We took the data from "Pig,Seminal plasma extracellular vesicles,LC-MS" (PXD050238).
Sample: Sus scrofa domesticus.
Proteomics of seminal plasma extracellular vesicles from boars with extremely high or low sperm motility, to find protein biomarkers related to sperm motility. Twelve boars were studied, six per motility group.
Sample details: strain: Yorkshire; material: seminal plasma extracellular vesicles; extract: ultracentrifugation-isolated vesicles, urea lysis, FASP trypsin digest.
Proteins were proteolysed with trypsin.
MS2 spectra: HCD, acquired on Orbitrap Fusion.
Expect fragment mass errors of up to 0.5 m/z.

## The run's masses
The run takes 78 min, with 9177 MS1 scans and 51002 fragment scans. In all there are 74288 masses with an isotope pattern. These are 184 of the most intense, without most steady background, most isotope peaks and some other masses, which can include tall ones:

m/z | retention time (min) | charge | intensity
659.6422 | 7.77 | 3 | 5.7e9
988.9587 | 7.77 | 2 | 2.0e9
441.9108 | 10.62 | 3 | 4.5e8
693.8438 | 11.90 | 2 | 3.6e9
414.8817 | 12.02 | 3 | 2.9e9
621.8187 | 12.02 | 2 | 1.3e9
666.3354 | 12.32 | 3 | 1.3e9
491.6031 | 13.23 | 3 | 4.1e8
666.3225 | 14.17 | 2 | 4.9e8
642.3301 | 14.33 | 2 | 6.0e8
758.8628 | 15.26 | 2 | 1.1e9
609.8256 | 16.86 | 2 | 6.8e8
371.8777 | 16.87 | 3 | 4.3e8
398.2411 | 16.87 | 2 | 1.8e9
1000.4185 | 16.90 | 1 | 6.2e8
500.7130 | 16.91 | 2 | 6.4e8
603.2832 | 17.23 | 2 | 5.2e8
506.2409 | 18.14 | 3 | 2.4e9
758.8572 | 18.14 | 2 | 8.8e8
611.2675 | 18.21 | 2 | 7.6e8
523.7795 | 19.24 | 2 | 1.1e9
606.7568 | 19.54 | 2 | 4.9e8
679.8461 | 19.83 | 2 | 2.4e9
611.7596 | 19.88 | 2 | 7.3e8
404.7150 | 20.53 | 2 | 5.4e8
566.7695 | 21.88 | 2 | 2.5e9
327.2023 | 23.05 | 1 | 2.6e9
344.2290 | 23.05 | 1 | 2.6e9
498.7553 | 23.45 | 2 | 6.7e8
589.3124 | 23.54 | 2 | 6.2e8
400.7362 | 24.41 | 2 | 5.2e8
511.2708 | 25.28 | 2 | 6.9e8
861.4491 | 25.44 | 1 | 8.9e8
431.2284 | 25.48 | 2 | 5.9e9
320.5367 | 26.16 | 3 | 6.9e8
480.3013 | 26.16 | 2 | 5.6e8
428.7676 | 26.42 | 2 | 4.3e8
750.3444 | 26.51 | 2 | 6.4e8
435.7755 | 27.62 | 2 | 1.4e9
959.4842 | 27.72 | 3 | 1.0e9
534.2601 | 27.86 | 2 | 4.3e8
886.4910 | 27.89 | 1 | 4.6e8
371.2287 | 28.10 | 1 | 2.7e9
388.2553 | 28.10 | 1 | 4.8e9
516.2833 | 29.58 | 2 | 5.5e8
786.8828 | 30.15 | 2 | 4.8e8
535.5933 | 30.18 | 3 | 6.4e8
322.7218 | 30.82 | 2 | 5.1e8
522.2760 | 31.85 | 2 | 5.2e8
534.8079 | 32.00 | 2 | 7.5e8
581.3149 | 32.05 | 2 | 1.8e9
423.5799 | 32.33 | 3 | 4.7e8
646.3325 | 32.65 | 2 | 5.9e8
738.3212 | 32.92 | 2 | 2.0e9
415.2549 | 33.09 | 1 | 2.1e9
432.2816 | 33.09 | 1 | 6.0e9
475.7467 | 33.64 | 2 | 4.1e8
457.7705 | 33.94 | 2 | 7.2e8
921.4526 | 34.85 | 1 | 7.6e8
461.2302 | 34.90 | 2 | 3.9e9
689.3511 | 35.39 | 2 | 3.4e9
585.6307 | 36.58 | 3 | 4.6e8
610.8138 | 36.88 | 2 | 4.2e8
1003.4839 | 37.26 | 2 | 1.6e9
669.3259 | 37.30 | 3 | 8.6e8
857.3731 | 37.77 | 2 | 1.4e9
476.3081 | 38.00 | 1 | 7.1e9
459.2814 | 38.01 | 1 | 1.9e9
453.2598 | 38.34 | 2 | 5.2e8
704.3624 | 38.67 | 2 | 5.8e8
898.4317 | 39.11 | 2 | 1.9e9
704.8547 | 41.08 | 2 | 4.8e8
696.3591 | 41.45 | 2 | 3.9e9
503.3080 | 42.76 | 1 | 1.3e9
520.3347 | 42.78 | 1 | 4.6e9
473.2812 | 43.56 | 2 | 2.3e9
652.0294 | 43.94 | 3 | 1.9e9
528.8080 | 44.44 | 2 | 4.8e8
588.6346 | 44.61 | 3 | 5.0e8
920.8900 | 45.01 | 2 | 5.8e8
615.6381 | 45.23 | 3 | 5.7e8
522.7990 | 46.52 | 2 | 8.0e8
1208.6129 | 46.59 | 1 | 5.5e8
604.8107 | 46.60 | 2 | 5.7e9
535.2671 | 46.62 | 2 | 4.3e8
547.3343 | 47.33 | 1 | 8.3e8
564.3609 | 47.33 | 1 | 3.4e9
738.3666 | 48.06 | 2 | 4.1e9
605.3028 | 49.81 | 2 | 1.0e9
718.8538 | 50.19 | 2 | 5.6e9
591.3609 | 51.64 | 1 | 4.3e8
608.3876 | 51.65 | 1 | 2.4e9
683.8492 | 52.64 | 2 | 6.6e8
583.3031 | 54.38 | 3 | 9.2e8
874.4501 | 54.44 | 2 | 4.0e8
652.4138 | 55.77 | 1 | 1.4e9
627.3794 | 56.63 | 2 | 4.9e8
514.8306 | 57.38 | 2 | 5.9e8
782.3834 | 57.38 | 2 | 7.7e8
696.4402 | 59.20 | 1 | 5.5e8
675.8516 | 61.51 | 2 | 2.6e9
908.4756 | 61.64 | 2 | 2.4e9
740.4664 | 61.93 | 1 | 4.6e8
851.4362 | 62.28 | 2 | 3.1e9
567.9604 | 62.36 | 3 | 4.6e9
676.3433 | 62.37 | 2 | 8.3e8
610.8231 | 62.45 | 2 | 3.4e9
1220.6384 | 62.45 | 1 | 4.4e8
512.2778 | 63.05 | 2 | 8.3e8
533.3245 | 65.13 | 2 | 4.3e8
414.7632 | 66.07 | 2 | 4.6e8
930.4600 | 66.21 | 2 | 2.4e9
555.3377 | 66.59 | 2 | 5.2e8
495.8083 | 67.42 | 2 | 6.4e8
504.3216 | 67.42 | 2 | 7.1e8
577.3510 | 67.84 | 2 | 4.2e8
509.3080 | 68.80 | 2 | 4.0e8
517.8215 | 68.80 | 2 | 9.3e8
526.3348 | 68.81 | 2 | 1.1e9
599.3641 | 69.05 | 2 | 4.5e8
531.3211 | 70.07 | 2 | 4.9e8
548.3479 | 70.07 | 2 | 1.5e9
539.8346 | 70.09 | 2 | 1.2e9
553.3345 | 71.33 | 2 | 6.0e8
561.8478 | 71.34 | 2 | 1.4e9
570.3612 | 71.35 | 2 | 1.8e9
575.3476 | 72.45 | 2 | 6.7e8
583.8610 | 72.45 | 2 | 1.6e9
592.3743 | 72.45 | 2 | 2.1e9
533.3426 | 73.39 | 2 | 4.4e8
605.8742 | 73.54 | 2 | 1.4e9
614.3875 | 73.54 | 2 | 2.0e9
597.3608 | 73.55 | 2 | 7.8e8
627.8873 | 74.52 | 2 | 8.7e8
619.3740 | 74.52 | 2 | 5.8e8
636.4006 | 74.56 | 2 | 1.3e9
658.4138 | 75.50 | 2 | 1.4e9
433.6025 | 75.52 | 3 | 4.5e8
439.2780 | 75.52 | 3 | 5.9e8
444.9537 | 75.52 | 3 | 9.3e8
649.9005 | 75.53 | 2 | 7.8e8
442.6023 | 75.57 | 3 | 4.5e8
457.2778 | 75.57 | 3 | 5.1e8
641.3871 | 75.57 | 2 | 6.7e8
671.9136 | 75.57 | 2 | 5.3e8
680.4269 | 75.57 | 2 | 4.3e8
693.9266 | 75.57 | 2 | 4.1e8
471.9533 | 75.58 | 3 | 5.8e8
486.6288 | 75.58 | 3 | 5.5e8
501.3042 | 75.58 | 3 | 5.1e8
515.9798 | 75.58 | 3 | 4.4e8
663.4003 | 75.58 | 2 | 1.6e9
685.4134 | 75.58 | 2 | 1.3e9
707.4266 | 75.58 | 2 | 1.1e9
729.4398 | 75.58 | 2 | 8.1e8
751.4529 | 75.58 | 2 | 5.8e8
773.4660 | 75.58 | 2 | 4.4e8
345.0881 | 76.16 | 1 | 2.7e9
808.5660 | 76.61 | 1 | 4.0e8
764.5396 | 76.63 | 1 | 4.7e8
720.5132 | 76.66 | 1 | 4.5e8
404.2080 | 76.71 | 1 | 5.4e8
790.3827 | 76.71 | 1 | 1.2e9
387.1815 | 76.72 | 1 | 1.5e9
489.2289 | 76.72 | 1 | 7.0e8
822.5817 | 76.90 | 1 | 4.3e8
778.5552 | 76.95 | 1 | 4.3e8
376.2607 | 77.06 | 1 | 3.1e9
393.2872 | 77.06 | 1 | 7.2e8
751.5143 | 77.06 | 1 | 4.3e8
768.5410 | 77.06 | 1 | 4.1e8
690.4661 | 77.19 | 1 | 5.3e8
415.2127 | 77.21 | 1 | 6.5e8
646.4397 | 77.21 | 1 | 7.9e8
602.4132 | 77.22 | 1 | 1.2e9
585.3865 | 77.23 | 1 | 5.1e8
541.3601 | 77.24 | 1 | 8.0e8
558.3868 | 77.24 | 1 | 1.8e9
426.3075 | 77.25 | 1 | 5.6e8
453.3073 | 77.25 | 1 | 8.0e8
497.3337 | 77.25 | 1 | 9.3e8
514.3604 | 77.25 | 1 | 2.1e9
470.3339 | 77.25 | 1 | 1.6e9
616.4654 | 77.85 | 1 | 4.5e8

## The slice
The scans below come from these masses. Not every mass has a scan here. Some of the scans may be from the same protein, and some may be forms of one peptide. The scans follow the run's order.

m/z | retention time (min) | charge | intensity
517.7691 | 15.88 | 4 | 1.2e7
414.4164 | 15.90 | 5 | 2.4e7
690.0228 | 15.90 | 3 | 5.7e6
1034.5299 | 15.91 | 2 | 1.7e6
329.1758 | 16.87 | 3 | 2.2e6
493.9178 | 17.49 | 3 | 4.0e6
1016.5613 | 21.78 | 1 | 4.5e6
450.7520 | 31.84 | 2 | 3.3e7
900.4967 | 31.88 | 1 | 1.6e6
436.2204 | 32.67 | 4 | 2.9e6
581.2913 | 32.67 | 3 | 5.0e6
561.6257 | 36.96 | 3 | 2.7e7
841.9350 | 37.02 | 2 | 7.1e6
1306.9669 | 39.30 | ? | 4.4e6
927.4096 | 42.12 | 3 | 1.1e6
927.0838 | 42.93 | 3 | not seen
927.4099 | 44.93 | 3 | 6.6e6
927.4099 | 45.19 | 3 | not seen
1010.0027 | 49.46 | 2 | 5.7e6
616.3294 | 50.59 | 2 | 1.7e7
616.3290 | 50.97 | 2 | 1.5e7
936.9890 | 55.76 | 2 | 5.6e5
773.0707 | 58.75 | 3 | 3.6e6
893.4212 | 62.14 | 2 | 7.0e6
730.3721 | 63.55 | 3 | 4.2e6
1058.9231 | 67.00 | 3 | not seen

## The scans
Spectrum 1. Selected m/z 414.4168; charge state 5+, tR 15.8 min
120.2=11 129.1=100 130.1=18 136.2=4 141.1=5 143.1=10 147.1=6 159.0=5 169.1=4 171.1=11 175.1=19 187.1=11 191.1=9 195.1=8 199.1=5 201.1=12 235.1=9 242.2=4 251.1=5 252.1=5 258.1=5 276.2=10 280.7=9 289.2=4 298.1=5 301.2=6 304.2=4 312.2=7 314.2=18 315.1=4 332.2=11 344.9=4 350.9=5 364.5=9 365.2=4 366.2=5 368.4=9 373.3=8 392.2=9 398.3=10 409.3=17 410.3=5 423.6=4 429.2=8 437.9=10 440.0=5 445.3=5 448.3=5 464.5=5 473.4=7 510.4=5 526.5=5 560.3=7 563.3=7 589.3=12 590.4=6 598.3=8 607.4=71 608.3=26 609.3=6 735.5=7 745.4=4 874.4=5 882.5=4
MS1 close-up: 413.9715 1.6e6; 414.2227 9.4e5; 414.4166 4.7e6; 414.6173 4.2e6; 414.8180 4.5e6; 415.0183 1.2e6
Matches:
1. GHHLDQGEAAVAFKPTPHR, 0.99
From: Epidermal growth factor receptor kinase substrate 8 (EPS8, A0A4X1V8B5)
Annotation:
175.1  y(1)
312.2  y(2)
409.3  y(3)
510.4  y(4)
607.4  y(5)
735.5  y(6)
368.4  y(6) 2+
882.5  y(7)
195.1  b(2)
332.2  b(3)
445.3  b(4)
560.3  b(5)
280.7  b(5) 2+
745.4  b(7)
373.3  b(7) 2+
874.4  b(8)
437.9  b(8) 2+
473.4  b(9) 2+
392.2  y(3)-NH3
314.2  b(3)-H2O
120.2  imm(F)
410.3  y(3) 13C
608.3  y(5) 13C

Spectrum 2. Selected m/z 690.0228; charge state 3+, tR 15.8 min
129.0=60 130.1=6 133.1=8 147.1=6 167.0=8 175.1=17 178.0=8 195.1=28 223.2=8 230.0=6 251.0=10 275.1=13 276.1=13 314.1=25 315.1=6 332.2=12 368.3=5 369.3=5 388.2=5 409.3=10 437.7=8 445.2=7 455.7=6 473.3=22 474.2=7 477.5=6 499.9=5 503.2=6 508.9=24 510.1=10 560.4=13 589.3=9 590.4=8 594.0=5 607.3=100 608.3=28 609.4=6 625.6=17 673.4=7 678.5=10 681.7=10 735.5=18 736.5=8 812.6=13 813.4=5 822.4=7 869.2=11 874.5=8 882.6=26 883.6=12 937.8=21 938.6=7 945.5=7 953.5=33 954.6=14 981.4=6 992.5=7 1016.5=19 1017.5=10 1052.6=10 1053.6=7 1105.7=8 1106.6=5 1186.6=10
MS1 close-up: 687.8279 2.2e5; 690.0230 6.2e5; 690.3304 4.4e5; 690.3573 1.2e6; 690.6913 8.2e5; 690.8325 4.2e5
Same neutral mass as scan 1, at another charge and at about the same time. Recurring here: scan 1's b(8) 2+, b(9) 2+, y(1), y(3), y(5), y(6), y(6) 2+ and y(7).
Matches:
1. GHHLDQGEAAVAFKPTPHR, 0.99
From: Epidermal growth factor receptor kinase substrate 8 (EPS8, A0A4X1V8B5)
Annotation:
175.1  y(1)
409.3  y(3)
607.3  y(5)
735.5  y(6)
368.3  y(6) 2+
882.6  y(7)
953.5  y(8)
477.5  y(8) 2+
1052.6  y(9)
812.6  y(15) 2+
869.2  y(16) 2+
937.8  y(17) 2+
625.6  y(17) 3+
195.1  b(2)
332.2  b(3)
445.2  b(4)
223.2  b(4) 2+
560.4  b(5)
874.5  b(8)
437.7  b(8) 2+
945.5  b(9)
473.3  b(9) 2+
1016.5  b(10)
508.9  b(10) 2+
1186.6  b(12)
594.0  b(12) 2+
1105.7  y(10)-H2O
314.1  b(3)-H2O
499.9  b(10)-H2O 2+
608.3  y(5) 13C
736.5  y(6) 13C
883.6  y(7) 13C
954.6  y(8) 13C
1017.5  b(10) 13C
1053.6  y(9) 13C
1106.6  y(10)-H2O 13C

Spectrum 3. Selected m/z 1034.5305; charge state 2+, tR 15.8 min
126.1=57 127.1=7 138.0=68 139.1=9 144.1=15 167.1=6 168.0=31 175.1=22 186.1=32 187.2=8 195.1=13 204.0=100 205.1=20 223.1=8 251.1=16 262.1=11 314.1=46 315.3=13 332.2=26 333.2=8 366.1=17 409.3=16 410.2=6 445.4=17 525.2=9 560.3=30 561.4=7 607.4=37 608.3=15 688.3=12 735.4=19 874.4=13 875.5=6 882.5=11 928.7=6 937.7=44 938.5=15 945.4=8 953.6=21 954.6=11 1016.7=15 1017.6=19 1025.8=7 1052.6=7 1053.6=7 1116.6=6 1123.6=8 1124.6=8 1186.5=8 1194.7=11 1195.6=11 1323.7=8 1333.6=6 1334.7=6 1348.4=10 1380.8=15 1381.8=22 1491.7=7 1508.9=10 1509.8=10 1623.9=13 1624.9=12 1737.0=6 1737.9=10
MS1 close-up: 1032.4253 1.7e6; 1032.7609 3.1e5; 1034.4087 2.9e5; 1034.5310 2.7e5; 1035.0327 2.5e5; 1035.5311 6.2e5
The same neutral mass as scan 2, at another charge and at about the same time. Shared peaks include scan 2's y(1), y(3), y(5), y(6), y(7), y(8), y(9) and y(17) 2+.
Matches:
1. GHHLDQGEAAVAFKPTPHR, 0.99
From: Epidermal growth factor receptor kinase substrate 8 (EPS8, A0A4X1V8B5)
Annotation:
175.1  y(1)
409.3  y(3)
607.4  y(5)
735.4  y(6)
882.5  y(7)
953.6  y(8)
1052.6  y(9)
1123.6  y(10)
1194.7  y(11)
1323.7  y(12)
1380.8  y(13)
1508.9  y(14)
1623.9  y(15)
1737.0  y(16)
937.7  y(17) 2+
195.1  b(2)
332.2  b(3)
445.4  b(4)
560.3  b(5)
688.3  b(6)
874.4  b(8)
945.4  b(9)
1186.5  b(12)
1333.6  b(13)
1491.7  y(14)-NH3
928.7  y(17)-H2O 2+
314.1  b(3)-H2O
167.1  a(2)
1025.8  precursor-H2O 2+
410.2  y(3) 13C
561.4  b(5) 13C
608.3  y(5) 13C
875.5  b(8) 13C
954.6  y(8) 13C
1334.7  b(13) 13C
1509.8  y(14) 13C
1624.9  y(15) 13C

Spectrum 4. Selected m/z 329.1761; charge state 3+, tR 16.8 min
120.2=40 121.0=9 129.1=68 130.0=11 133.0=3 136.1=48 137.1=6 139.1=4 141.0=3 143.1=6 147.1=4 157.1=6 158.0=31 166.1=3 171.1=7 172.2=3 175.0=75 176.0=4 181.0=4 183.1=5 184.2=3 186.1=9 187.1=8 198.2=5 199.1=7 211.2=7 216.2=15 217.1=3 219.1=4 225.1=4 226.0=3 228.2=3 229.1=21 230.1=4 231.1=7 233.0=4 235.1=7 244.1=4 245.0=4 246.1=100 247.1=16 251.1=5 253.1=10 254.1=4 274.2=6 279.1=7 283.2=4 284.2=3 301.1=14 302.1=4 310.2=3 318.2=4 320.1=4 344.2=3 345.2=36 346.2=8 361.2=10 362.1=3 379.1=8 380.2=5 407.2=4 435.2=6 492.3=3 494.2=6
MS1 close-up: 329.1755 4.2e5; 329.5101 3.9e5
Matches:
1. SKYDFVAR, 0.99
From: Epidermal growth factor receptor kinase substrate 8 (EPS8, A0A4X1V8B5)
Annotation:
175.0  y(1)
246.1  y(2)
345.2  y(3)
492.3  y(4)
216.2  b(2)
379.1  b(3)
494.2  b(4)
158.0  y(1)-NH3
229.1  y(2)-NH3
361.2  b(3)-H2O
120.2  imm(F)
136.1  imm(Y)

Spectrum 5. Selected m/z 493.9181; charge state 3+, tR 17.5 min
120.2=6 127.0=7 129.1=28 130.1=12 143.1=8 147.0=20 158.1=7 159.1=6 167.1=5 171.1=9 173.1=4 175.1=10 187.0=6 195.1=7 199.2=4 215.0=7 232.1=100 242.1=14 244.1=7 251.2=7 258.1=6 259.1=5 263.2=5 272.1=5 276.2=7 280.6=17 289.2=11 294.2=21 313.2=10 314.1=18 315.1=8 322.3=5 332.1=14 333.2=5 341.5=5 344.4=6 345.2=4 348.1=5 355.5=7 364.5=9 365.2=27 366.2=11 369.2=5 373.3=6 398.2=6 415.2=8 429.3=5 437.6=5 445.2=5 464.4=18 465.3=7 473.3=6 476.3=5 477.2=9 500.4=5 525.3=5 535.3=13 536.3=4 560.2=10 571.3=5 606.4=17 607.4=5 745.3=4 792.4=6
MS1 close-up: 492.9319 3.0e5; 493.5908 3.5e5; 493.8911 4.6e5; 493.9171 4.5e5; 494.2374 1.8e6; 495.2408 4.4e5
Compared with scan 3, this peptide measures about 588.31 Da lighter. The peaks in common include scan 3's b(2), b(3), b(4) and b(5). Shifted by that mass: scan 3's b(13) to 745.3 (b(7) here), y(6) to 147.0 (y(1) here), y(7) to 294.2 (y(2) here), y(8) to 365.2 (y(3) here), y(10) to 535.3 (y(5) here).
Matches:
1. GHHLDQGEAAVAFK, 0.99
From: Epidermal growth factor receptor kinase substrate 8 (EPS8, A0A4X1V8B5)
Annotation:
147.0  y(1)
294.2  y(2)
365.2  y(3)
535.3  y(5)
606.4  y(6)
792.4  y(8)
195.1  b(2)
332.1  b(3)
445.2  b(4)
560.2  b(5)
280.6  b(5) 2+
745.3  b(7)
373.3  b(7) 2+
473.3  b(9) 2+
129.1  y(1)-H2O
276.2  y(2)-H2O
348.1  y(3)-NH3
314.1  b(3)-H2O
464.4  y(4) or b(9)-H2O 2+
536.3  y(5) 13C
607.4  y(6) 13C

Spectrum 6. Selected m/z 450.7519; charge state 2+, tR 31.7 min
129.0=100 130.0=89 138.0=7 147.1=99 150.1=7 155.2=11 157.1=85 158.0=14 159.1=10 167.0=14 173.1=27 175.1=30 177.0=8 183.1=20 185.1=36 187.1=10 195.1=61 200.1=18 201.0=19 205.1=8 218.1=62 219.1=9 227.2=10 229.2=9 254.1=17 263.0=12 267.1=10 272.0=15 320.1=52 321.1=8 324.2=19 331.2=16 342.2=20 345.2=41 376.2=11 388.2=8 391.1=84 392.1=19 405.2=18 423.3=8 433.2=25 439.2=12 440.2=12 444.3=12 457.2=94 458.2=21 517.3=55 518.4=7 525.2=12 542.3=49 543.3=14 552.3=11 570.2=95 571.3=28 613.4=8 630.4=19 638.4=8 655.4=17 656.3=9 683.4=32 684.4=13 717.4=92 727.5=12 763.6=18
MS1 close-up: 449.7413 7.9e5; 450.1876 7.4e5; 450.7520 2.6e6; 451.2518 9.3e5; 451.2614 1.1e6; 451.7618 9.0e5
Matches:
1. HGFN(deam)LLAK, 0.99
From: Epidermal growth factor receptor kinase substrate 8 (EPS8, A0A4X1V8B5)
Annotation:
147.1  y(1)
218.1  y(2)
331.2  y(3)
444.3  y(4)
763.6  y(7)
195.1  b(2)
342.2  b(3)
457.2  b(4)
570.2  b(5)
683.4  b(6)
129.0  y(1)-H2O
200.1  y(2)-H2O
177.0  b(2)-H2O
324.2  b(3)-H2O
439.2  b(4)-H2O
440.2  b(4)-NH3
552.3  b(5)-H2O
167.0  a(2)
458.2  b(4) 13C
571.3  b(5) 13C
684.4  b(6) 13C

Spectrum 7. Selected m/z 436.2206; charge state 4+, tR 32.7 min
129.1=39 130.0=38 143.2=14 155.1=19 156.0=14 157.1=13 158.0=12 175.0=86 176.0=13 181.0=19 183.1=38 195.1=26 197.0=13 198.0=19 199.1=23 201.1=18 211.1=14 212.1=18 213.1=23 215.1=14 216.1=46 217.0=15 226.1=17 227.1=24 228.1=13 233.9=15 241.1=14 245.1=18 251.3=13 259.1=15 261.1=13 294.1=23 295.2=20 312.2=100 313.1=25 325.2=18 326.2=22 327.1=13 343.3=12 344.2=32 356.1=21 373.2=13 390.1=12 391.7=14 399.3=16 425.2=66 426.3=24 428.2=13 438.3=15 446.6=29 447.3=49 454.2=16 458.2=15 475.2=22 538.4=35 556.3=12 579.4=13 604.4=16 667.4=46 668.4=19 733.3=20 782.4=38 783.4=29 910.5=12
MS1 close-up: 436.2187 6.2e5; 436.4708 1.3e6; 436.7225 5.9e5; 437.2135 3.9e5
Matches:
1. KSQMEEVQDELIHR, 0.99
From: Epidermal growth factor receptor kinase substrate 8 (EPS8, A0A4X1V8B5)
Annotation:
175.0  y(1)
312.2  y(2)
425.2  y(3)
213.1  y(3) 2+
538.4  y(4)
667.4  y(5)
782.4  y(6)
391.7  y(6) 2+
910.5  y(7)
216.1  b(2)
344.2  b(3)
475.2  b(4)
604.4  b(5)
733.3  b(6)
294.1  y(2)-H2O
199.1  b(2)-NH3
326.2  b(3)-H2O
458.2  b(4)-NH3
426.3  y(3) 13C
668.4  y(5) 13C

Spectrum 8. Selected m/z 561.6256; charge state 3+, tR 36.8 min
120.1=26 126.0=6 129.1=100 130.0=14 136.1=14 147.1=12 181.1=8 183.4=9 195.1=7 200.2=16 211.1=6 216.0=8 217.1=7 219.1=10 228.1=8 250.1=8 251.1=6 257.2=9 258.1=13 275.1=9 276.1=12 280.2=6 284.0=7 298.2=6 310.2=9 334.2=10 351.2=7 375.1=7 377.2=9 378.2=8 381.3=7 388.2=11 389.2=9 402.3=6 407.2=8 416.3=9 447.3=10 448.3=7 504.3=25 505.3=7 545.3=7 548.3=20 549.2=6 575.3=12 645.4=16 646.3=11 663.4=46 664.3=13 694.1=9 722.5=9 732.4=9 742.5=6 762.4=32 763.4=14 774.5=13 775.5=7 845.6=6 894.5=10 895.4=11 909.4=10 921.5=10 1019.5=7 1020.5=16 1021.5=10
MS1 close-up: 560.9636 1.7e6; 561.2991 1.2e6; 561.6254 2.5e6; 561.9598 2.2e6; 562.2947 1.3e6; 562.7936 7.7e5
Matches:
1. AKPPPPDAFVDC(cam)LQK, 0.99
From: Epidermal growth factor receptor kinase substrate 8 (EPS8, A0A4X1V8B5)
Annotation:
147.1  y(1)
275.1  y(2)
548.3  y(4)
663.4  y(5)
762.4  y(6)
909.4  y(7)
645.4  y(11) 2+
694.1  y(12) 2+
742.5  y(13) 2+
200.2  b(2)
774.5  b(8)
921.5  b(9)
1020.5  b(10)
129.1  y(1)-H2O
257.2  y(2)-H2O
280.2  b(3)-NH3
377.2  b(4)-NH3
120.1  imm(F)
549.2  y(4) 13C
664.3  y(5) 13C
763.4  y(6) 13C
775.5  b(8) 13C
1021.5  b(10) 13C

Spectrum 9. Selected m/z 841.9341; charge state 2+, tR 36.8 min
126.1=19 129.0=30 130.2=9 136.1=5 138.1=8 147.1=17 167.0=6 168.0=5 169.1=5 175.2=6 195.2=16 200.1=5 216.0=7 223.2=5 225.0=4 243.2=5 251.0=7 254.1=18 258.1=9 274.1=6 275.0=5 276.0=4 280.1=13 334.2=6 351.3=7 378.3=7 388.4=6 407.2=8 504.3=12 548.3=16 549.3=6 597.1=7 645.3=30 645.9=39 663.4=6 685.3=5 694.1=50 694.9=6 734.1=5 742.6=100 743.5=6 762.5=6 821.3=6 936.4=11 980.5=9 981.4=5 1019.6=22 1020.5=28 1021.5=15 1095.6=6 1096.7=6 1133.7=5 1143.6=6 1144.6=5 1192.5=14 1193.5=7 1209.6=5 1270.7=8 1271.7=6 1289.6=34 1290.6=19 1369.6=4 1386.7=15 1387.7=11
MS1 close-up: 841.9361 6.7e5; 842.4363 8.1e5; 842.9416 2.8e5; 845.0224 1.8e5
The same neutral mass as scan 8, in a different charge state and at about the same time. Shared peaks include scan 8's b(2), b(10), y(1), y(4), y(5), y(6), y(12) 2+ and y(13) 2+.
Matches:
1. AKPPPPDAFVDC(cam)LQK, 0.99
From: Epidermal growth factor receptor kinase substrate 8 (EPS8, A0A4X1V8B5)
Annotation:
147.1  y(1)
388.4  y(3)
548.3  y(4)
663.4  y(5)
762.5  y(6)
980.5  y(8)
1095.6  y(9)
1192.5  y(10)
1289.6  y(11)
1386.7  y(12)
694.1  y(12) 2+
742.6  y(13) 2+
200.1  b(2)
1020.5  b(10)
129.0  y(1)-H2O
258.1  y(2)-NH3
1369.6  y(12)-NH3
280.1  b(3)-NH3
685.3  b(7)-H2O
645.3  y(5)-H2O or y(11) 2+
549.3  y(4) 13C
981.4  y(8) 13C
1021.5  b(10) 13C
1193.5  y(10) 13C
1290.6  y(11) 13C
1387.7  y(12) 13C

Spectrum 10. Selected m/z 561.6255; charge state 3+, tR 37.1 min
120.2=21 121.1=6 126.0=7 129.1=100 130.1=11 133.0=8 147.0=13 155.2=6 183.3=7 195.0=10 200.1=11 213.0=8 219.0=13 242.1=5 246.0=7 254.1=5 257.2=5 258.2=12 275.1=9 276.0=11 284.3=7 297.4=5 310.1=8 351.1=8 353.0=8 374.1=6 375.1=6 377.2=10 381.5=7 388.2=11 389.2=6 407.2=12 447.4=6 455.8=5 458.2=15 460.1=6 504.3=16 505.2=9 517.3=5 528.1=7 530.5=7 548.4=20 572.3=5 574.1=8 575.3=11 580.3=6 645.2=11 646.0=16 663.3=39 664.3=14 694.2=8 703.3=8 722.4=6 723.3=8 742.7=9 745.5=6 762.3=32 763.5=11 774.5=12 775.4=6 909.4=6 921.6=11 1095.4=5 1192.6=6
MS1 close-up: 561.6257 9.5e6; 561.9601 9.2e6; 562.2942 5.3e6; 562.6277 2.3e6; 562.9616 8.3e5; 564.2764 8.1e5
Same precursor as scan 8 and at about the same time. Recurring here: that scan's b(8), b(9), y(1), y(2), y(5), y(6), y(7) and y(13) 2+.
Matches:
1. AKPPPPDAFVDC(cam)LQK, 0.99
From: Epidermal growth factor receptor kinase substrate 8 (EPS8, A0A4X1V8B5)
Annotation:
147.0  y(1)
275.1  y(2)
388.2  y(3)
195.0  y(3) 2+
663.3  y(5)
762.3  y(6)
909.4  y(7)
1095.4  y(9)
1192.6  y(10)
742.7  y(13) 2+
200.1  b(2)
703.3  b(7)
774.5  b(8)
921.6  b(9)
129.1  y(1)-H2O
257.2  y(2)-H2O
258.2  y(2)-NH3
377.2  b(4)-NH3
548.4  y(9) 2+ or y(4)
645.2  y(11) 2+ or y(5)-H2O
120.2  imm(F)
664.3  y(5) 13C
763.5  y(6) 13C
775.4  b(8) 13C

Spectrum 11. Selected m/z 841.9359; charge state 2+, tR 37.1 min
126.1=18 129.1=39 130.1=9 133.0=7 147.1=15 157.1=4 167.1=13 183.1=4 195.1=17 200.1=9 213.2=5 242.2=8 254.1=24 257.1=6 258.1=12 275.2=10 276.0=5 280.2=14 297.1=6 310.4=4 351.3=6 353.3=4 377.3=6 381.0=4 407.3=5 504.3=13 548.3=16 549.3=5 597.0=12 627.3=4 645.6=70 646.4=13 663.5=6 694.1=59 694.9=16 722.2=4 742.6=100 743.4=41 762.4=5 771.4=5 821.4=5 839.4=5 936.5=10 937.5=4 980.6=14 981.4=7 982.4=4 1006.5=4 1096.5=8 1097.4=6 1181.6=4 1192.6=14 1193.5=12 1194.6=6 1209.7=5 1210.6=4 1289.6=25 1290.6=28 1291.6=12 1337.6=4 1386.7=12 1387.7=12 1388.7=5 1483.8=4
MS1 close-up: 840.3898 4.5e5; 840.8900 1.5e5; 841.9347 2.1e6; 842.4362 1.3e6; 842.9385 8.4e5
Same neutral mass as scan 8, in a different charge state and at about the same time. Shared peaks include that scan's y(1), y(2), y(4), y(5), y(6), y(11) 2+, y(12) 2+ and y(13) 2+.
Matches:
1. AKPPPPDAFVDC(cam)LQK, 0.99
From: Epidermal growth factor receptor kinase substrate 8 (EPS8, A0A4X1V8B5)
Annotation:
147.1  y(1)
275.2  y(2)
548.3  y(4)
663.5  y(5)
762.4  y(6)
980.6  y(8)
1192.6  y(10)
597.0  y(10) 2+
1289.6  y(11)
645.6  y(11) 2+
1386.7  y(12)
694.1  y(12) 2+
1483.8  y(13)
742.6  y(13) 2+
200.1  b(2)
297.1  b(3)
129.1  y(1)-H2O
257.1  y(2)-H2O
258.1  y(2)-NH3
183.1  b(2)-NH3
280.2  b(3)-NH3
377.3  b(4)-NH3
549.3  y(4) 13C
981.4  y(8) 13C
1193.5  y(10) 13C
1387.7  y(12) 13C

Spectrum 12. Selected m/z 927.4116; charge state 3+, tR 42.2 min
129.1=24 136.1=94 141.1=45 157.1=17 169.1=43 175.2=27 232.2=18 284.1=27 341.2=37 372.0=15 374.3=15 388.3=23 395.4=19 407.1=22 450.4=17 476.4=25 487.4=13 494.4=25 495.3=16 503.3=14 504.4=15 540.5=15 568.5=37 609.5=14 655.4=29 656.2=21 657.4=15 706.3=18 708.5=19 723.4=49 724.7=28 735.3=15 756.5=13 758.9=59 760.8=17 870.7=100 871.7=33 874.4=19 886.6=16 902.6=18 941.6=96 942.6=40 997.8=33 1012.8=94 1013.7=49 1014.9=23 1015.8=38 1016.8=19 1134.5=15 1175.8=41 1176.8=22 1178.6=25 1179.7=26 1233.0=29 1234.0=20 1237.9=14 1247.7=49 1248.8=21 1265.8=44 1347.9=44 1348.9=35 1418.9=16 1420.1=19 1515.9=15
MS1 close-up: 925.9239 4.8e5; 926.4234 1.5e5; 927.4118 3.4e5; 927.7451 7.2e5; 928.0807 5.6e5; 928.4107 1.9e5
Matches:
1. LSTEHSSGSEYSPADGYAAFNN(deam)VYGR, 0.90
2. LSTEHSSGSEYSPADGYAAFN(deam)NVYGR, 0.05
From: Epidermal growth factor receptor kinase substrate 8 (EPS8, A0A4X1V8B5)
Annotation (first sequence):
175.2  y(1)
232.2  y(2)
395.4  y(3)
494.4  y(4)
609.5  y(5)
723.4  y(6)
870.7  y(7)
941.6  y(8)
1012.8  y(9)
1175.8  y(10)
1233.0  y(11)
1347.9  y(12)
1418.9  y(13)
1515.9  y(14)
568.5  b(5)
655.4  b(6)
372.0  b(7) 2+
886.6  b(9)
1015.8  b(10)
1178.6  b(11)
1265.8  b(12)
1247.7  b(12)-H2O
708.5  b(14)-H2O 2+
540.5  a(5)
136.1  imm(Y)
871.7  y(7) 13C
942.6  y(8) 13C
1013.7  y(9) 13C
1016.8  b(10) 13C
1176.8  y(10) 13C
1234.0  y(11) 13C
1248.8  b(12)-H2O 13C
1348.9  y(12) 13C

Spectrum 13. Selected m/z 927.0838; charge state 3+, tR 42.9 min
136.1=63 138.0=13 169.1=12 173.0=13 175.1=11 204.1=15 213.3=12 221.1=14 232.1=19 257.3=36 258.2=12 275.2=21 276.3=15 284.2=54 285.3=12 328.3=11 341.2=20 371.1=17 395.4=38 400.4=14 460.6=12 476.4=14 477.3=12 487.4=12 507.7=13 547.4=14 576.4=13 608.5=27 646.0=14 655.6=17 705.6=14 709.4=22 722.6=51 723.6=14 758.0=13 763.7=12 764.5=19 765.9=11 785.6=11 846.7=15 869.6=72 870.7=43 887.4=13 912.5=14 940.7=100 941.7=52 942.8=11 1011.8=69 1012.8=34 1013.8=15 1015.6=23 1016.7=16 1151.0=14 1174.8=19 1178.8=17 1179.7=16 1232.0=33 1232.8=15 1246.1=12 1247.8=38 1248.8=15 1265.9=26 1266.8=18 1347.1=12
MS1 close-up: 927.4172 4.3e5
Relative to scan 12, the neutral mass is about 0.98 Da lighter. Shared peaks include that scan's b(6), b(10), b(11), y(1) and y(3).
Matches:
1. LSTEHSSGSEYSPADGYAAFNNVYGR, 0.99
From: Epidermal growth factor receptor kinase substrate 8 (EPS8, A0A4X1V8B5)
Annotation:
175.1  y(1)
395.4  y(3)
608.5  y(5)
722.6  y(6)
869.6  y(7)
940.7  y(8)
1011.8  y(9)
1174.8  y(10)
1232.0  y(11)
758.0  y(14) 2+
655.6  b(6)
400.4  b(8) 2+
1015.6  b(10)
1178.8  b(11)
705.6  y(6)-NH3
1247.8  b(12)-H2O
1265.9  b(12) or b(24)-H2O 2+
136.1  imm(Y)
723.6  y(6) 13C
870.7  y(7) 13C
941.7  y(8) 13C
1012.8  y(9) 13C
1016.7  b(10) 13C
1179.7  b(11) 13C
1232.8  y(11) 13C
1248.8  b(12)-H2O 13C

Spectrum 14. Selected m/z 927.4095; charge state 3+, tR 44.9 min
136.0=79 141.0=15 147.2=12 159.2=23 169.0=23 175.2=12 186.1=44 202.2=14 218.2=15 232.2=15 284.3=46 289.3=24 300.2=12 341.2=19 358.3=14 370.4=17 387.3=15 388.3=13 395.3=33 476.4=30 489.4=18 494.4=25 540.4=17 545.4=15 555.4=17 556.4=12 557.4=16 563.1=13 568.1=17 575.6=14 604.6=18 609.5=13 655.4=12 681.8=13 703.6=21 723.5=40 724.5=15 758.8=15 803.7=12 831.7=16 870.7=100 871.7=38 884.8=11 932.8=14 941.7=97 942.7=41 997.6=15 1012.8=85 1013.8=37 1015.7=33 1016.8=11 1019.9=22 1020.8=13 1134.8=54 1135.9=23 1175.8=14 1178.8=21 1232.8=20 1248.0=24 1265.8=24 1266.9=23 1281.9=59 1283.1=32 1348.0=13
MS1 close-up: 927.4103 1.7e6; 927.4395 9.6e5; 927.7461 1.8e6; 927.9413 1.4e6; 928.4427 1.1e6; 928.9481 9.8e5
Same precursor as scan 12, but 3 min later. The peaks in common include scan 12's y(3), y(4), y(5), y(6), y(7), y(8), y(9) and y(11).
Matches:
1. LSTEHSSGSEYSPADGYAAFNN(deam)VYGR, 0.90
2. LSTEHSSGSEYSPADGYAAFN(deam)NVYGR, 0.05
From: Epidermal growth factor receptor kinase substrate 8 (EPS8, A0A4X1V8B5)
Annotation (first sequence):
395.3  y(3)
494.4  y(4)
609.5  y(5)
723.5  y(6)
870.7  y(7)
941.7  y(8)
1012.8  y(9)
1232.8  y(11)
758.8  y(14) 2+
655.4  b(6)
1015.7  b(10)
1178.8  b(11)
1265.8  b(12)
803.7  b(16) 2+
1281.9  y(24)-H2O 2+
997.6  b(10)-H2O
1175.8  y(10) or y(22) 2+
724.5  y(6) 13C
871.7  y(7) 13C
942.7  y(8) 13C
1013.8  y(9) 13C
1016.8  b(10) 13C
1266.9  b(12) 13C

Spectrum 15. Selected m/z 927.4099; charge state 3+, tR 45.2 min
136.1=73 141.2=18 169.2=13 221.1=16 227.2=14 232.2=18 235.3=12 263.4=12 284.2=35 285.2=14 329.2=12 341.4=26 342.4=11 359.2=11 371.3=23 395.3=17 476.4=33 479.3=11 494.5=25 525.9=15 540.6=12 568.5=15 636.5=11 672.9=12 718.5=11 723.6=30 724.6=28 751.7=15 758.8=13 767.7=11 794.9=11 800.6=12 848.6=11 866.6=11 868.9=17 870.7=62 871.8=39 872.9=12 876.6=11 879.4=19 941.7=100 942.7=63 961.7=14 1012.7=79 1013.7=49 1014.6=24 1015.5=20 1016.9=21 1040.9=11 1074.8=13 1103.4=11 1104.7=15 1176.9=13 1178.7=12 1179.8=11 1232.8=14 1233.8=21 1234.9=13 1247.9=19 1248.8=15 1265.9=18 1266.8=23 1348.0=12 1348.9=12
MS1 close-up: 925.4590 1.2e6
Same precursor as scan 14 and at about the same time. The peaks in common include scan 14's y(3), y(4), y(6), y(7), y(8), y(9), y(11) and y(14) 2+.
Matches:
1. LSTEHSSGSEYSPADGYAAFNN(deam)VYGR, 0.75
2. LSTEHSSGSEYSPADGYAAFN(deam)NVYGR, 0.25
From: Epidermal growth factor receptor kinase substrate 8 (EPS8, A0A4X1V8B5)
Annotation (first sequence):
232.2  y(2)
395.3  y(3)
494.5  y(4)
723.6  y(6)
870.7  y(7)
941.7  y(8)
1012.7  y(9)
1232.8  y(11)
1348.0  y(12)
758.8  y(14) 2+
568.5  b(5)
1178.7  b(11)
1265.9  b(12)
476.4  y(4)-H2O
136.1  imm(Y)
871.8  y(7) 13C
942.7  y(8) 13C
1013.7  y(9) 13C
1179.8  b(11) 13C
1348.9  y(12) 13C

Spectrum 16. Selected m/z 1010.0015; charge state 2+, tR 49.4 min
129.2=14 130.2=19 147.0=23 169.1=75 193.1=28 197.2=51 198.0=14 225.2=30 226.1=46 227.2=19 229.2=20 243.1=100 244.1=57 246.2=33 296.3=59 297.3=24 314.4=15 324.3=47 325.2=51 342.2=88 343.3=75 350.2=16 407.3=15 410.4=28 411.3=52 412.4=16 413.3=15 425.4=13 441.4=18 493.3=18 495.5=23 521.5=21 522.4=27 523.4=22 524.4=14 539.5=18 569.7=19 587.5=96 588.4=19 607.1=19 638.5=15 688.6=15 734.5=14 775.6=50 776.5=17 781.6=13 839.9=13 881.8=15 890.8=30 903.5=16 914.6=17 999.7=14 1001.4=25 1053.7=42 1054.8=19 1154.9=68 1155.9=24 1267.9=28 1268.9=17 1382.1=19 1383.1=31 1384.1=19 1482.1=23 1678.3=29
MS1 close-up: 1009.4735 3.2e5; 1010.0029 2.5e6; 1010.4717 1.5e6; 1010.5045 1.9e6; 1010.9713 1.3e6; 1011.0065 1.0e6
Matches:
1. Q(deam)NVPVVNITYDSTPEDVK, 0.35
2. QNVPVVN(deam)ITYDSTPEDVK, 0.20
3. QN(deam)VPVVNITYDSTPEDVK, 0.15
From: Epidermal growth factor receptor kinase substrate 8 (EPS8, A0A4X1V8B5), if the peptide is right
Annotation (first sequence):
246.2  y(2)
587.5  y(5)
688.6  y(6)
775.6  y(7)
890.8  y(8)
1053.7  y(9)
1154.9  y(10)
1267.9  y(11)
539.5  b(5)
638.5  b(6)
129.2  y(1)-H2O
226.1  b(2)-H2O
325.2  b(3)-H2O
521.5  b(5)-H2O
522.4  b(5)-NH3
734.5  b(7)-H2O
1001.4  precursor-H2O 2+
588.4  y(5) 13C
776.5  y(7) 13C
1054.8  y(9) 13C
1155.9  y(10) 13C
1268.9  y(11) 13C

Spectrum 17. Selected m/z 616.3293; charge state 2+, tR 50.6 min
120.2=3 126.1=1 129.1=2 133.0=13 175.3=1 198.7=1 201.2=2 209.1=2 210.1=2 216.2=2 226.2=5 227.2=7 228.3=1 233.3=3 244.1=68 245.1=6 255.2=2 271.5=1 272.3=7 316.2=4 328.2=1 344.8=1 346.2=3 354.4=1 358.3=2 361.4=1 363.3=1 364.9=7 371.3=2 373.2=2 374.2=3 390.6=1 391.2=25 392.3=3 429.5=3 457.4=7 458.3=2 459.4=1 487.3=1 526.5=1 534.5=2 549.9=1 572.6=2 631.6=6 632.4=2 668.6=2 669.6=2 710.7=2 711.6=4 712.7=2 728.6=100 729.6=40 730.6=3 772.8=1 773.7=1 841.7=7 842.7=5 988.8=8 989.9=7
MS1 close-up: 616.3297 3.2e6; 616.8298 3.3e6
Matches:
1. DQFIPPYVPR, 0.99
From: Epidermal growth factor receptor kinase substrate 8 (EPS8, A0A4X1V8B5)
Annotation:
272.3  y(2)
534.5  y(4)
631.6  y(5)
728.6  y(6)
364.9  y(6) 2+
841.7  y(7)
988.8  y(8)
244.1  b(2)
391.2  b(3)
710.7  y(6)-H2O
711.6  y(6)-NH3
226.2  b(2)-H2O
227.2  b(2)-NH3
374.2  b(3)-NH3
216.2  a(2)
120.2  imm(F)
392.3  b(3) 13C
712.7  y(6)-NH3 13C
729.6  y(6) 13C
842.7  y(7) 13C
989.9  y(8) 13C

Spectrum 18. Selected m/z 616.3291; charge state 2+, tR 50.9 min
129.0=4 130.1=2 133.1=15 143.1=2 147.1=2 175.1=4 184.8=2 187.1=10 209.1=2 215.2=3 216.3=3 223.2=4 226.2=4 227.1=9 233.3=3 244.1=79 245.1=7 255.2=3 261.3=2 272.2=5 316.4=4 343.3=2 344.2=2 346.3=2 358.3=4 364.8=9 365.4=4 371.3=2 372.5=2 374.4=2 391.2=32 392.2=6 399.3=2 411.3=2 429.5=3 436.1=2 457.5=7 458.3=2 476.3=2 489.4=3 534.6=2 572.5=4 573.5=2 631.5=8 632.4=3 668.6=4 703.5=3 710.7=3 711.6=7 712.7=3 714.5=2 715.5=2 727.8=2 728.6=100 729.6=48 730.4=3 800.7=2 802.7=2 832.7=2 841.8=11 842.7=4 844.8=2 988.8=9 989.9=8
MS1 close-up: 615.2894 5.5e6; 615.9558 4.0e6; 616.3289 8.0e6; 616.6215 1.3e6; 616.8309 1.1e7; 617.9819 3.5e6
Same precursor as scan 17 and at about the same time. Recurring here: scan 17's b(3), y(2), y(4), y(5), y(6), y(6) 2+, y(7) and y(8).
Matches:
1. DQFIPPYVPR, 0.99
From: Epidermal growth factor receptor kinase substrate 8 (EPS8, A0A4X1V8B5)
Annotation:
175.1  y(1)
272.2  y(2)
371.3  y(3)
534.6  y(4)
631.5  y(5)
316.4  y(5) 2+
728.6  y(6)
364.8  y(6) 2+
841.8  y(7)
988.8  y(8)
244.1  b(2)
391.2  b(3)
255.2  y(2)-NH3
226.2  b(2)-H2O
227.1  b(2)-NH3
374.4  b(3)-NH3
392.2  b(3) 13C
632.4  y(5) 13C
729.6  y(6) 13C
842.7  y(7) 13C

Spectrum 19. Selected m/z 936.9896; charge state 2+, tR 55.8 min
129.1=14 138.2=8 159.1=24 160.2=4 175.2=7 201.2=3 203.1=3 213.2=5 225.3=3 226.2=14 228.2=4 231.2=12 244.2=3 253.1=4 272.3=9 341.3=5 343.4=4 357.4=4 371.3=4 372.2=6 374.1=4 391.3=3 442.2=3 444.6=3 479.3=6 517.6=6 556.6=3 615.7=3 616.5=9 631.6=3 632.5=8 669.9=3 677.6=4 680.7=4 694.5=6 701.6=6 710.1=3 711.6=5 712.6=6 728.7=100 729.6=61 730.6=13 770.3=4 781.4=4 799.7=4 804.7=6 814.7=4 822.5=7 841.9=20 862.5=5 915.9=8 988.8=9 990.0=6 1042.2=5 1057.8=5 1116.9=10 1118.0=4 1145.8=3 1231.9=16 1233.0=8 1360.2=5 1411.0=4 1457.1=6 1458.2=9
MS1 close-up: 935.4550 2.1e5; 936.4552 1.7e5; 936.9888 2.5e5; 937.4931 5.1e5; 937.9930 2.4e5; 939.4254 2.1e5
Relative to scan 17, this peptide measures about 641.32 Da heavier. The peaks in common include that scan's y(2), y(5), y(6), y(7) and y(8).
Matches:
1. TEWPKDQFIPPYVPR, 0.99
From: Epidermal growth factor receptor kinase substrate 8 (EPS8, A0A4X1V8B5)
Annotation:
175.2  y(1)
272.3  y(2)
371.3  y(3)
631.6  y(5)
728.7  y(6)
841.9  y(7)
988.8  y(8)
1116.9  y(9)
1231.9  y(10)
616.5  y(10) 2+
680.7  y(11) 2+
1457.1  y(12)
231.2  b(2)
1145.8  b(9)
711.6  y(6)-NH3
213.2  b(2)-H2O
159.1  imm(W)
729.6  y(6) 13C
1118.0  y(9) 13C
1233.0  y(10) 13C

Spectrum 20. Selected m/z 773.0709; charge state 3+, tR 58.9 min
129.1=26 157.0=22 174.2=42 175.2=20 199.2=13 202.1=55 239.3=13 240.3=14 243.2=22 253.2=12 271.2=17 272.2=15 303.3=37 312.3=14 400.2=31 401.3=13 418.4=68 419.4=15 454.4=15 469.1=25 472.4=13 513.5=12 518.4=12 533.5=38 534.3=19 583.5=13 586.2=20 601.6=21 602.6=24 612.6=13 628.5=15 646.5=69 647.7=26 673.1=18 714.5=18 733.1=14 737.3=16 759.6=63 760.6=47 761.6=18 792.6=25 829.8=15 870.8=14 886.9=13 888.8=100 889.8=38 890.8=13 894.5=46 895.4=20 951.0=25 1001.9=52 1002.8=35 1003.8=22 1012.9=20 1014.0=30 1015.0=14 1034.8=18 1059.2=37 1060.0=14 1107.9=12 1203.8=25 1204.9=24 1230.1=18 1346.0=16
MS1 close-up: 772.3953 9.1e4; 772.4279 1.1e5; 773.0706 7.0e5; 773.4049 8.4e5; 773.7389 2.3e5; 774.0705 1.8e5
Matches:
1. NSSELSVQKDDILEILDDRK, 0.99
From: Epidermal growth factor receptor kinase substrate 8 (EPS8, A0A4X1V8B5)
Annotation:
303.3  y(2)
533.5  y(4)
646.5  y(5)
759.6  y(6)
888.8  y(7)
1001.9  y(8)
673.1  y(11) 2+
737.3  y(12) 2+
894.5  y(15) 2+
202.1  b(2)
1203.8  b(11)
602.6  b(11) 2+
271.2  b(3)-H2O
174.2  a(2)
418.4  y(3) or b(4)
628.5  y(5)-H2O or y(16)-H2O 3+
647.7  y(5) 13C
889.8  y(7) 13C
1002.8  y(8) 13C

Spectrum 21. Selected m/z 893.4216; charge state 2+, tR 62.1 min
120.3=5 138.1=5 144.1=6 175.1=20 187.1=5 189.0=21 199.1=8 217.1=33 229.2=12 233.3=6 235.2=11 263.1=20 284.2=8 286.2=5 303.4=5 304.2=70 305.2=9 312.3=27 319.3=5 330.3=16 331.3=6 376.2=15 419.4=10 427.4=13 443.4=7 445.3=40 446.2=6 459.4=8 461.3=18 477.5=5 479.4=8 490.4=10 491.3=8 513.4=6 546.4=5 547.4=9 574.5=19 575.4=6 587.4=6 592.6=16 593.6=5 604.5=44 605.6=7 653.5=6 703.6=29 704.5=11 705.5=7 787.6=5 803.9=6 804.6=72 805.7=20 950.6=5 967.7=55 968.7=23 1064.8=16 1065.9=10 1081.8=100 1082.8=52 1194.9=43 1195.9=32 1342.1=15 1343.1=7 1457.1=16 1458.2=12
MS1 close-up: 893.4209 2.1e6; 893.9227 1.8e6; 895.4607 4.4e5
Matches:
1. DTIDFLNYTVNADER, 0.99
From: Epidermal growth factor receptor kinase substrate 8 (EPS8, A0A4X1V8B5)
Annotation:
175.1  y(1)
304.2  y(2)
419.4  y(3)
490.4  y(4)
604.5  y(5)
703.6  y(6)
804.6  y(7)
967.7  y(8)
1081.8  y(9)
1194.9  y(10)
1342.1  y(11)
1457.1  y(12)
217.1  b(2)
330.3  b(3)
445.3  b(4)
592.6  b(5)
587.4  y(5)-NH3
787.6  y(7)-NH3
950.6  y(8)-NH3
1064.8  y(9)-NH3
199.1  b(2)-H2O
312.3  b(3)-H2O
427.4  b(4)-H2O
574.5  b(5)-H2O
120.3  imm(F)
446.2  b(4) 13C
575.4  b(5)-H2O 13C
593.6  b(5) 13C
605.6  y(5) 13C
704.5  y(6) 13C
805.7  y(7) 13C
968.7  y(8) 13C
1065.9  y(9)-NH3 13C
1082.8  y(9) 13C
1195.9  y(10) 13C
1343.1  y(11) 13C
1458.2  y(12) 13C

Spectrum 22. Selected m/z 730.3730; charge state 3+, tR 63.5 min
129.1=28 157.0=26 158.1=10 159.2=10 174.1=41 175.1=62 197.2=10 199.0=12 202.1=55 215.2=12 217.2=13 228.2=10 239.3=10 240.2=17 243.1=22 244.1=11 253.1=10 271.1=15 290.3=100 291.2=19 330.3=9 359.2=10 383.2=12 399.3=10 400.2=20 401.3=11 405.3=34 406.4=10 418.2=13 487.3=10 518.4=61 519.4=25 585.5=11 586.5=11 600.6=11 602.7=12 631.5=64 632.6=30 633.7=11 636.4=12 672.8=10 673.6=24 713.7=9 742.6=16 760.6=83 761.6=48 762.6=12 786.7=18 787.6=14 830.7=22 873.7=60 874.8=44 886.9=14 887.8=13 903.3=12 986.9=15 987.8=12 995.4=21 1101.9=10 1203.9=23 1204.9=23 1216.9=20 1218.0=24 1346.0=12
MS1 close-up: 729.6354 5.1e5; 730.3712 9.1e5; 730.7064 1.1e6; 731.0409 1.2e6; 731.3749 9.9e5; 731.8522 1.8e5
Relative to scan 20, the neutral mass is about 128.09 Da lighter. Shared peaks include that scan's b(2), b(11) and b(11) 2+. Shifted by that mass: scan 20's y(2) to 175.1 (y(1) here), y(4) to 405.3 (y(3) here), y(5) to 518.4 (y(4) here), y(6) to 631.5 (y(5) here), y(7) to 760.6 (y(6) here).
Matches:
1. NSSELSVQKDDILEILDDR, 0.99
From: Epidermal growth factor receptor kinase substrate 8 (EPS8, A0A4X1V8B5)
Annotation:
175.1  y(1)
290.3  y(2)
405.3  y(3)
518.4  y(4)
631.5  y(5)
760.6  y(6)
873.7  y(7)
986.9  y(8)
1101.9  y(9)
1216.9  y(10)
786.7  y(13) 2+
886.9  y(15) 2+
202.1  b(2)
418.2  b(4)
487.3  b(9) 2+
1203.9  b(11)
602.7  b(11) 2+
742.6  y(6)-H2O
400.2  b(4)-H2O
174.1  a(2)
406.4  y(3) 13C
519.4  y(4) 13C
632.6  y(5) 13C
761.6  y(6) 13C
987.8  y(8) 13C

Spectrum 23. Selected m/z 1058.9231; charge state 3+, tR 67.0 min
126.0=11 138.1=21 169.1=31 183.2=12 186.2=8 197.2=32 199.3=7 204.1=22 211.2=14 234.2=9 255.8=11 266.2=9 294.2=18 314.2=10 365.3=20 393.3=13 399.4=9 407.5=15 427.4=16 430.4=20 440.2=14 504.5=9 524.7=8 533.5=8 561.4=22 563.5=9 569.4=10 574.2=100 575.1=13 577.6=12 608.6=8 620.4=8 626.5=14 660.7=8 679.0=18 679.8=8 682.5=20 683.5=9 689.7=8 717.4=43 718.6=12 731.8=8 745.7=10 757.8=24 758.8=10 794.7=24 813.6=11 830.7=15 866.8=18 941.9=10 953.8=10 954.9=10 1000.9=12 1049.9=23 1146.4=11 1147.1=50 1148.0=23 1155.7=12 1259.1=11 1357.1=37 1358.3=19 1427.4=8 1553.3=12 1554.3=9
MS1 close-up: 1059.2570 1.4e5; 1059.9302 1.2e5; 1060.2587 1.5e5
Matches:
1. PTDIPSAPSPPPTPAPVPVPLPPSAPAPVPVSK, 0.90
From: Epidermal growth factor receptor kinase substrate 8 (EPS8, A0A4X1V8B5)
Annotation:
234.2  y(2)
430.4  y(4)
626.5  y(6)
794.7  y(8)
1049.9  y(11)
574.2  y(12) 2+
1357.1  y(14)
1553.3  y(16)
199.3  b(2)
427.4  b(4)
524.7  b(5)
682.5  b(7)
608.6  y(6)-H2O
1000.9  y(21)-H2O 2+
399.4  a(4)
314.2  b(3) or y(6) 2+
1147.1  y(12) or b(24)-H2O 2+
683.5  b(7) 13C
1358.3  y(14) 13C
1554.3  y(16) 13C

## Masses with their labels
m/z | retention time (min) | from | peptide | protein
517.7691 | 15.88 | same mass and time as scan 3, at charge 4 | GHHLDQGEAAVAFKPTPHR | EPS8
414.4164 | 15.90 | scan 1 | GHHLDQGEAAVAFKPTPHR | EPS8
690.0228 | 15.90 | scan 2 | GHHLDQGEAAVAFKPTPHR | EPS8
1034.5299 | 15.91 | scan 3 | GHHLDQGEAAVAFKPTPHR | EPS8
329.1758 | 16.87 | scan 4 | SKYDFVAR | EPS8
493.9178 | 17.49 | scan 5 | GHHLDQGEAAVAFK | EPS8
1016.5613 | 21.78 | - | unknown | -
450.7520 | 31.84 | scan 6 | HGFN(deam)LLAK | EPS8
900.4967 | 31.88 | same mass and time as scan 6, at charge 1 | HGFN(deam)LLAK | EPS8
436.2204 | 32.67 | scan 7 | KSQMEEVQDELIHR | EPS8
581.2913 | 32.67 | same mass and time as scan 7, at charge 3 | KSQMEEVQDELIHR | EPS8
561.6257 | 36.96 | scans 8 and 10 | AKPPPPDAFVDC(cam)LQK | EPS8
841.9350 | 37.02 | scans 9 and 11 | AKPPPPDAFVDC(cam)LQK | EPS8
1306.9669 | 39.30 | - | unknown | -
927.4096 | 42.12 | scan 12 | LSTEHSSGSEYSPADGYAAFNN(deam)VYGR (site uncertain) | EPS8
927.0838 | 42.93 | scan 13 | LSTEHSSGSEYSPADGYAAFNNVYGR | EPS8
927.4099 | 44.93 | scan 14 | LSTEHSSGSEYSPADGYAAFNN(deam)VYGR (site uncertain) | EPS8
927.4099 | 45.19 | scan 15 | LSTEHSSGSEYSPADGYAAFNN(deam)VYGR (site uncertain) | EPS8
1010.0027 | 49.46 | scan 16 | Q(deam)NVPVVNITYDSTPEDVK (only a guess) | EPS8, if the peptide is right
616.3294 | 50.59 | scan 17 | DQFIPPYVPR | EPS8
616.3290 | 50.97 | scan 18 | DQFIPPYVPR | EPS8
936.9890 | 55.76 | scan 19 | TEWPKDQFIPPYVPR | EPS8
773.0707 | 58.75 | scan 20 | NSSELSVQKDDILEILDDRK | EPS8
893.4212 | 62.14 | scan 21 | DTIDFLNYTVNADER | EPS8
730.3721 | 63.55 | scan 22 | NSSELSVQKDDILEILDDR | EPS8
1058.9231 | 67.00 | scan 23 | PTDIPSAPSPPPTPAPVPVPLPPSAPAPVPVSK | EPS8

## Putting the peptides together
- Scans 1, 2, 3, 4, 5, 6, 7, 8, 9, 10, 11, 12, 13, 14, 15, 17, 18, 19, 20, 21, 22 and 23: 13 peptides of Epidermal growth factor receptor kinase substrate 8 (EPS8, A0A4X1V8B5). These scans cover residues 336-350, 353-360, 405-419, 434-448, 491-535, 551-578, 630-662 and 697-710 of its 835 residues. Scan 16 may belong here too.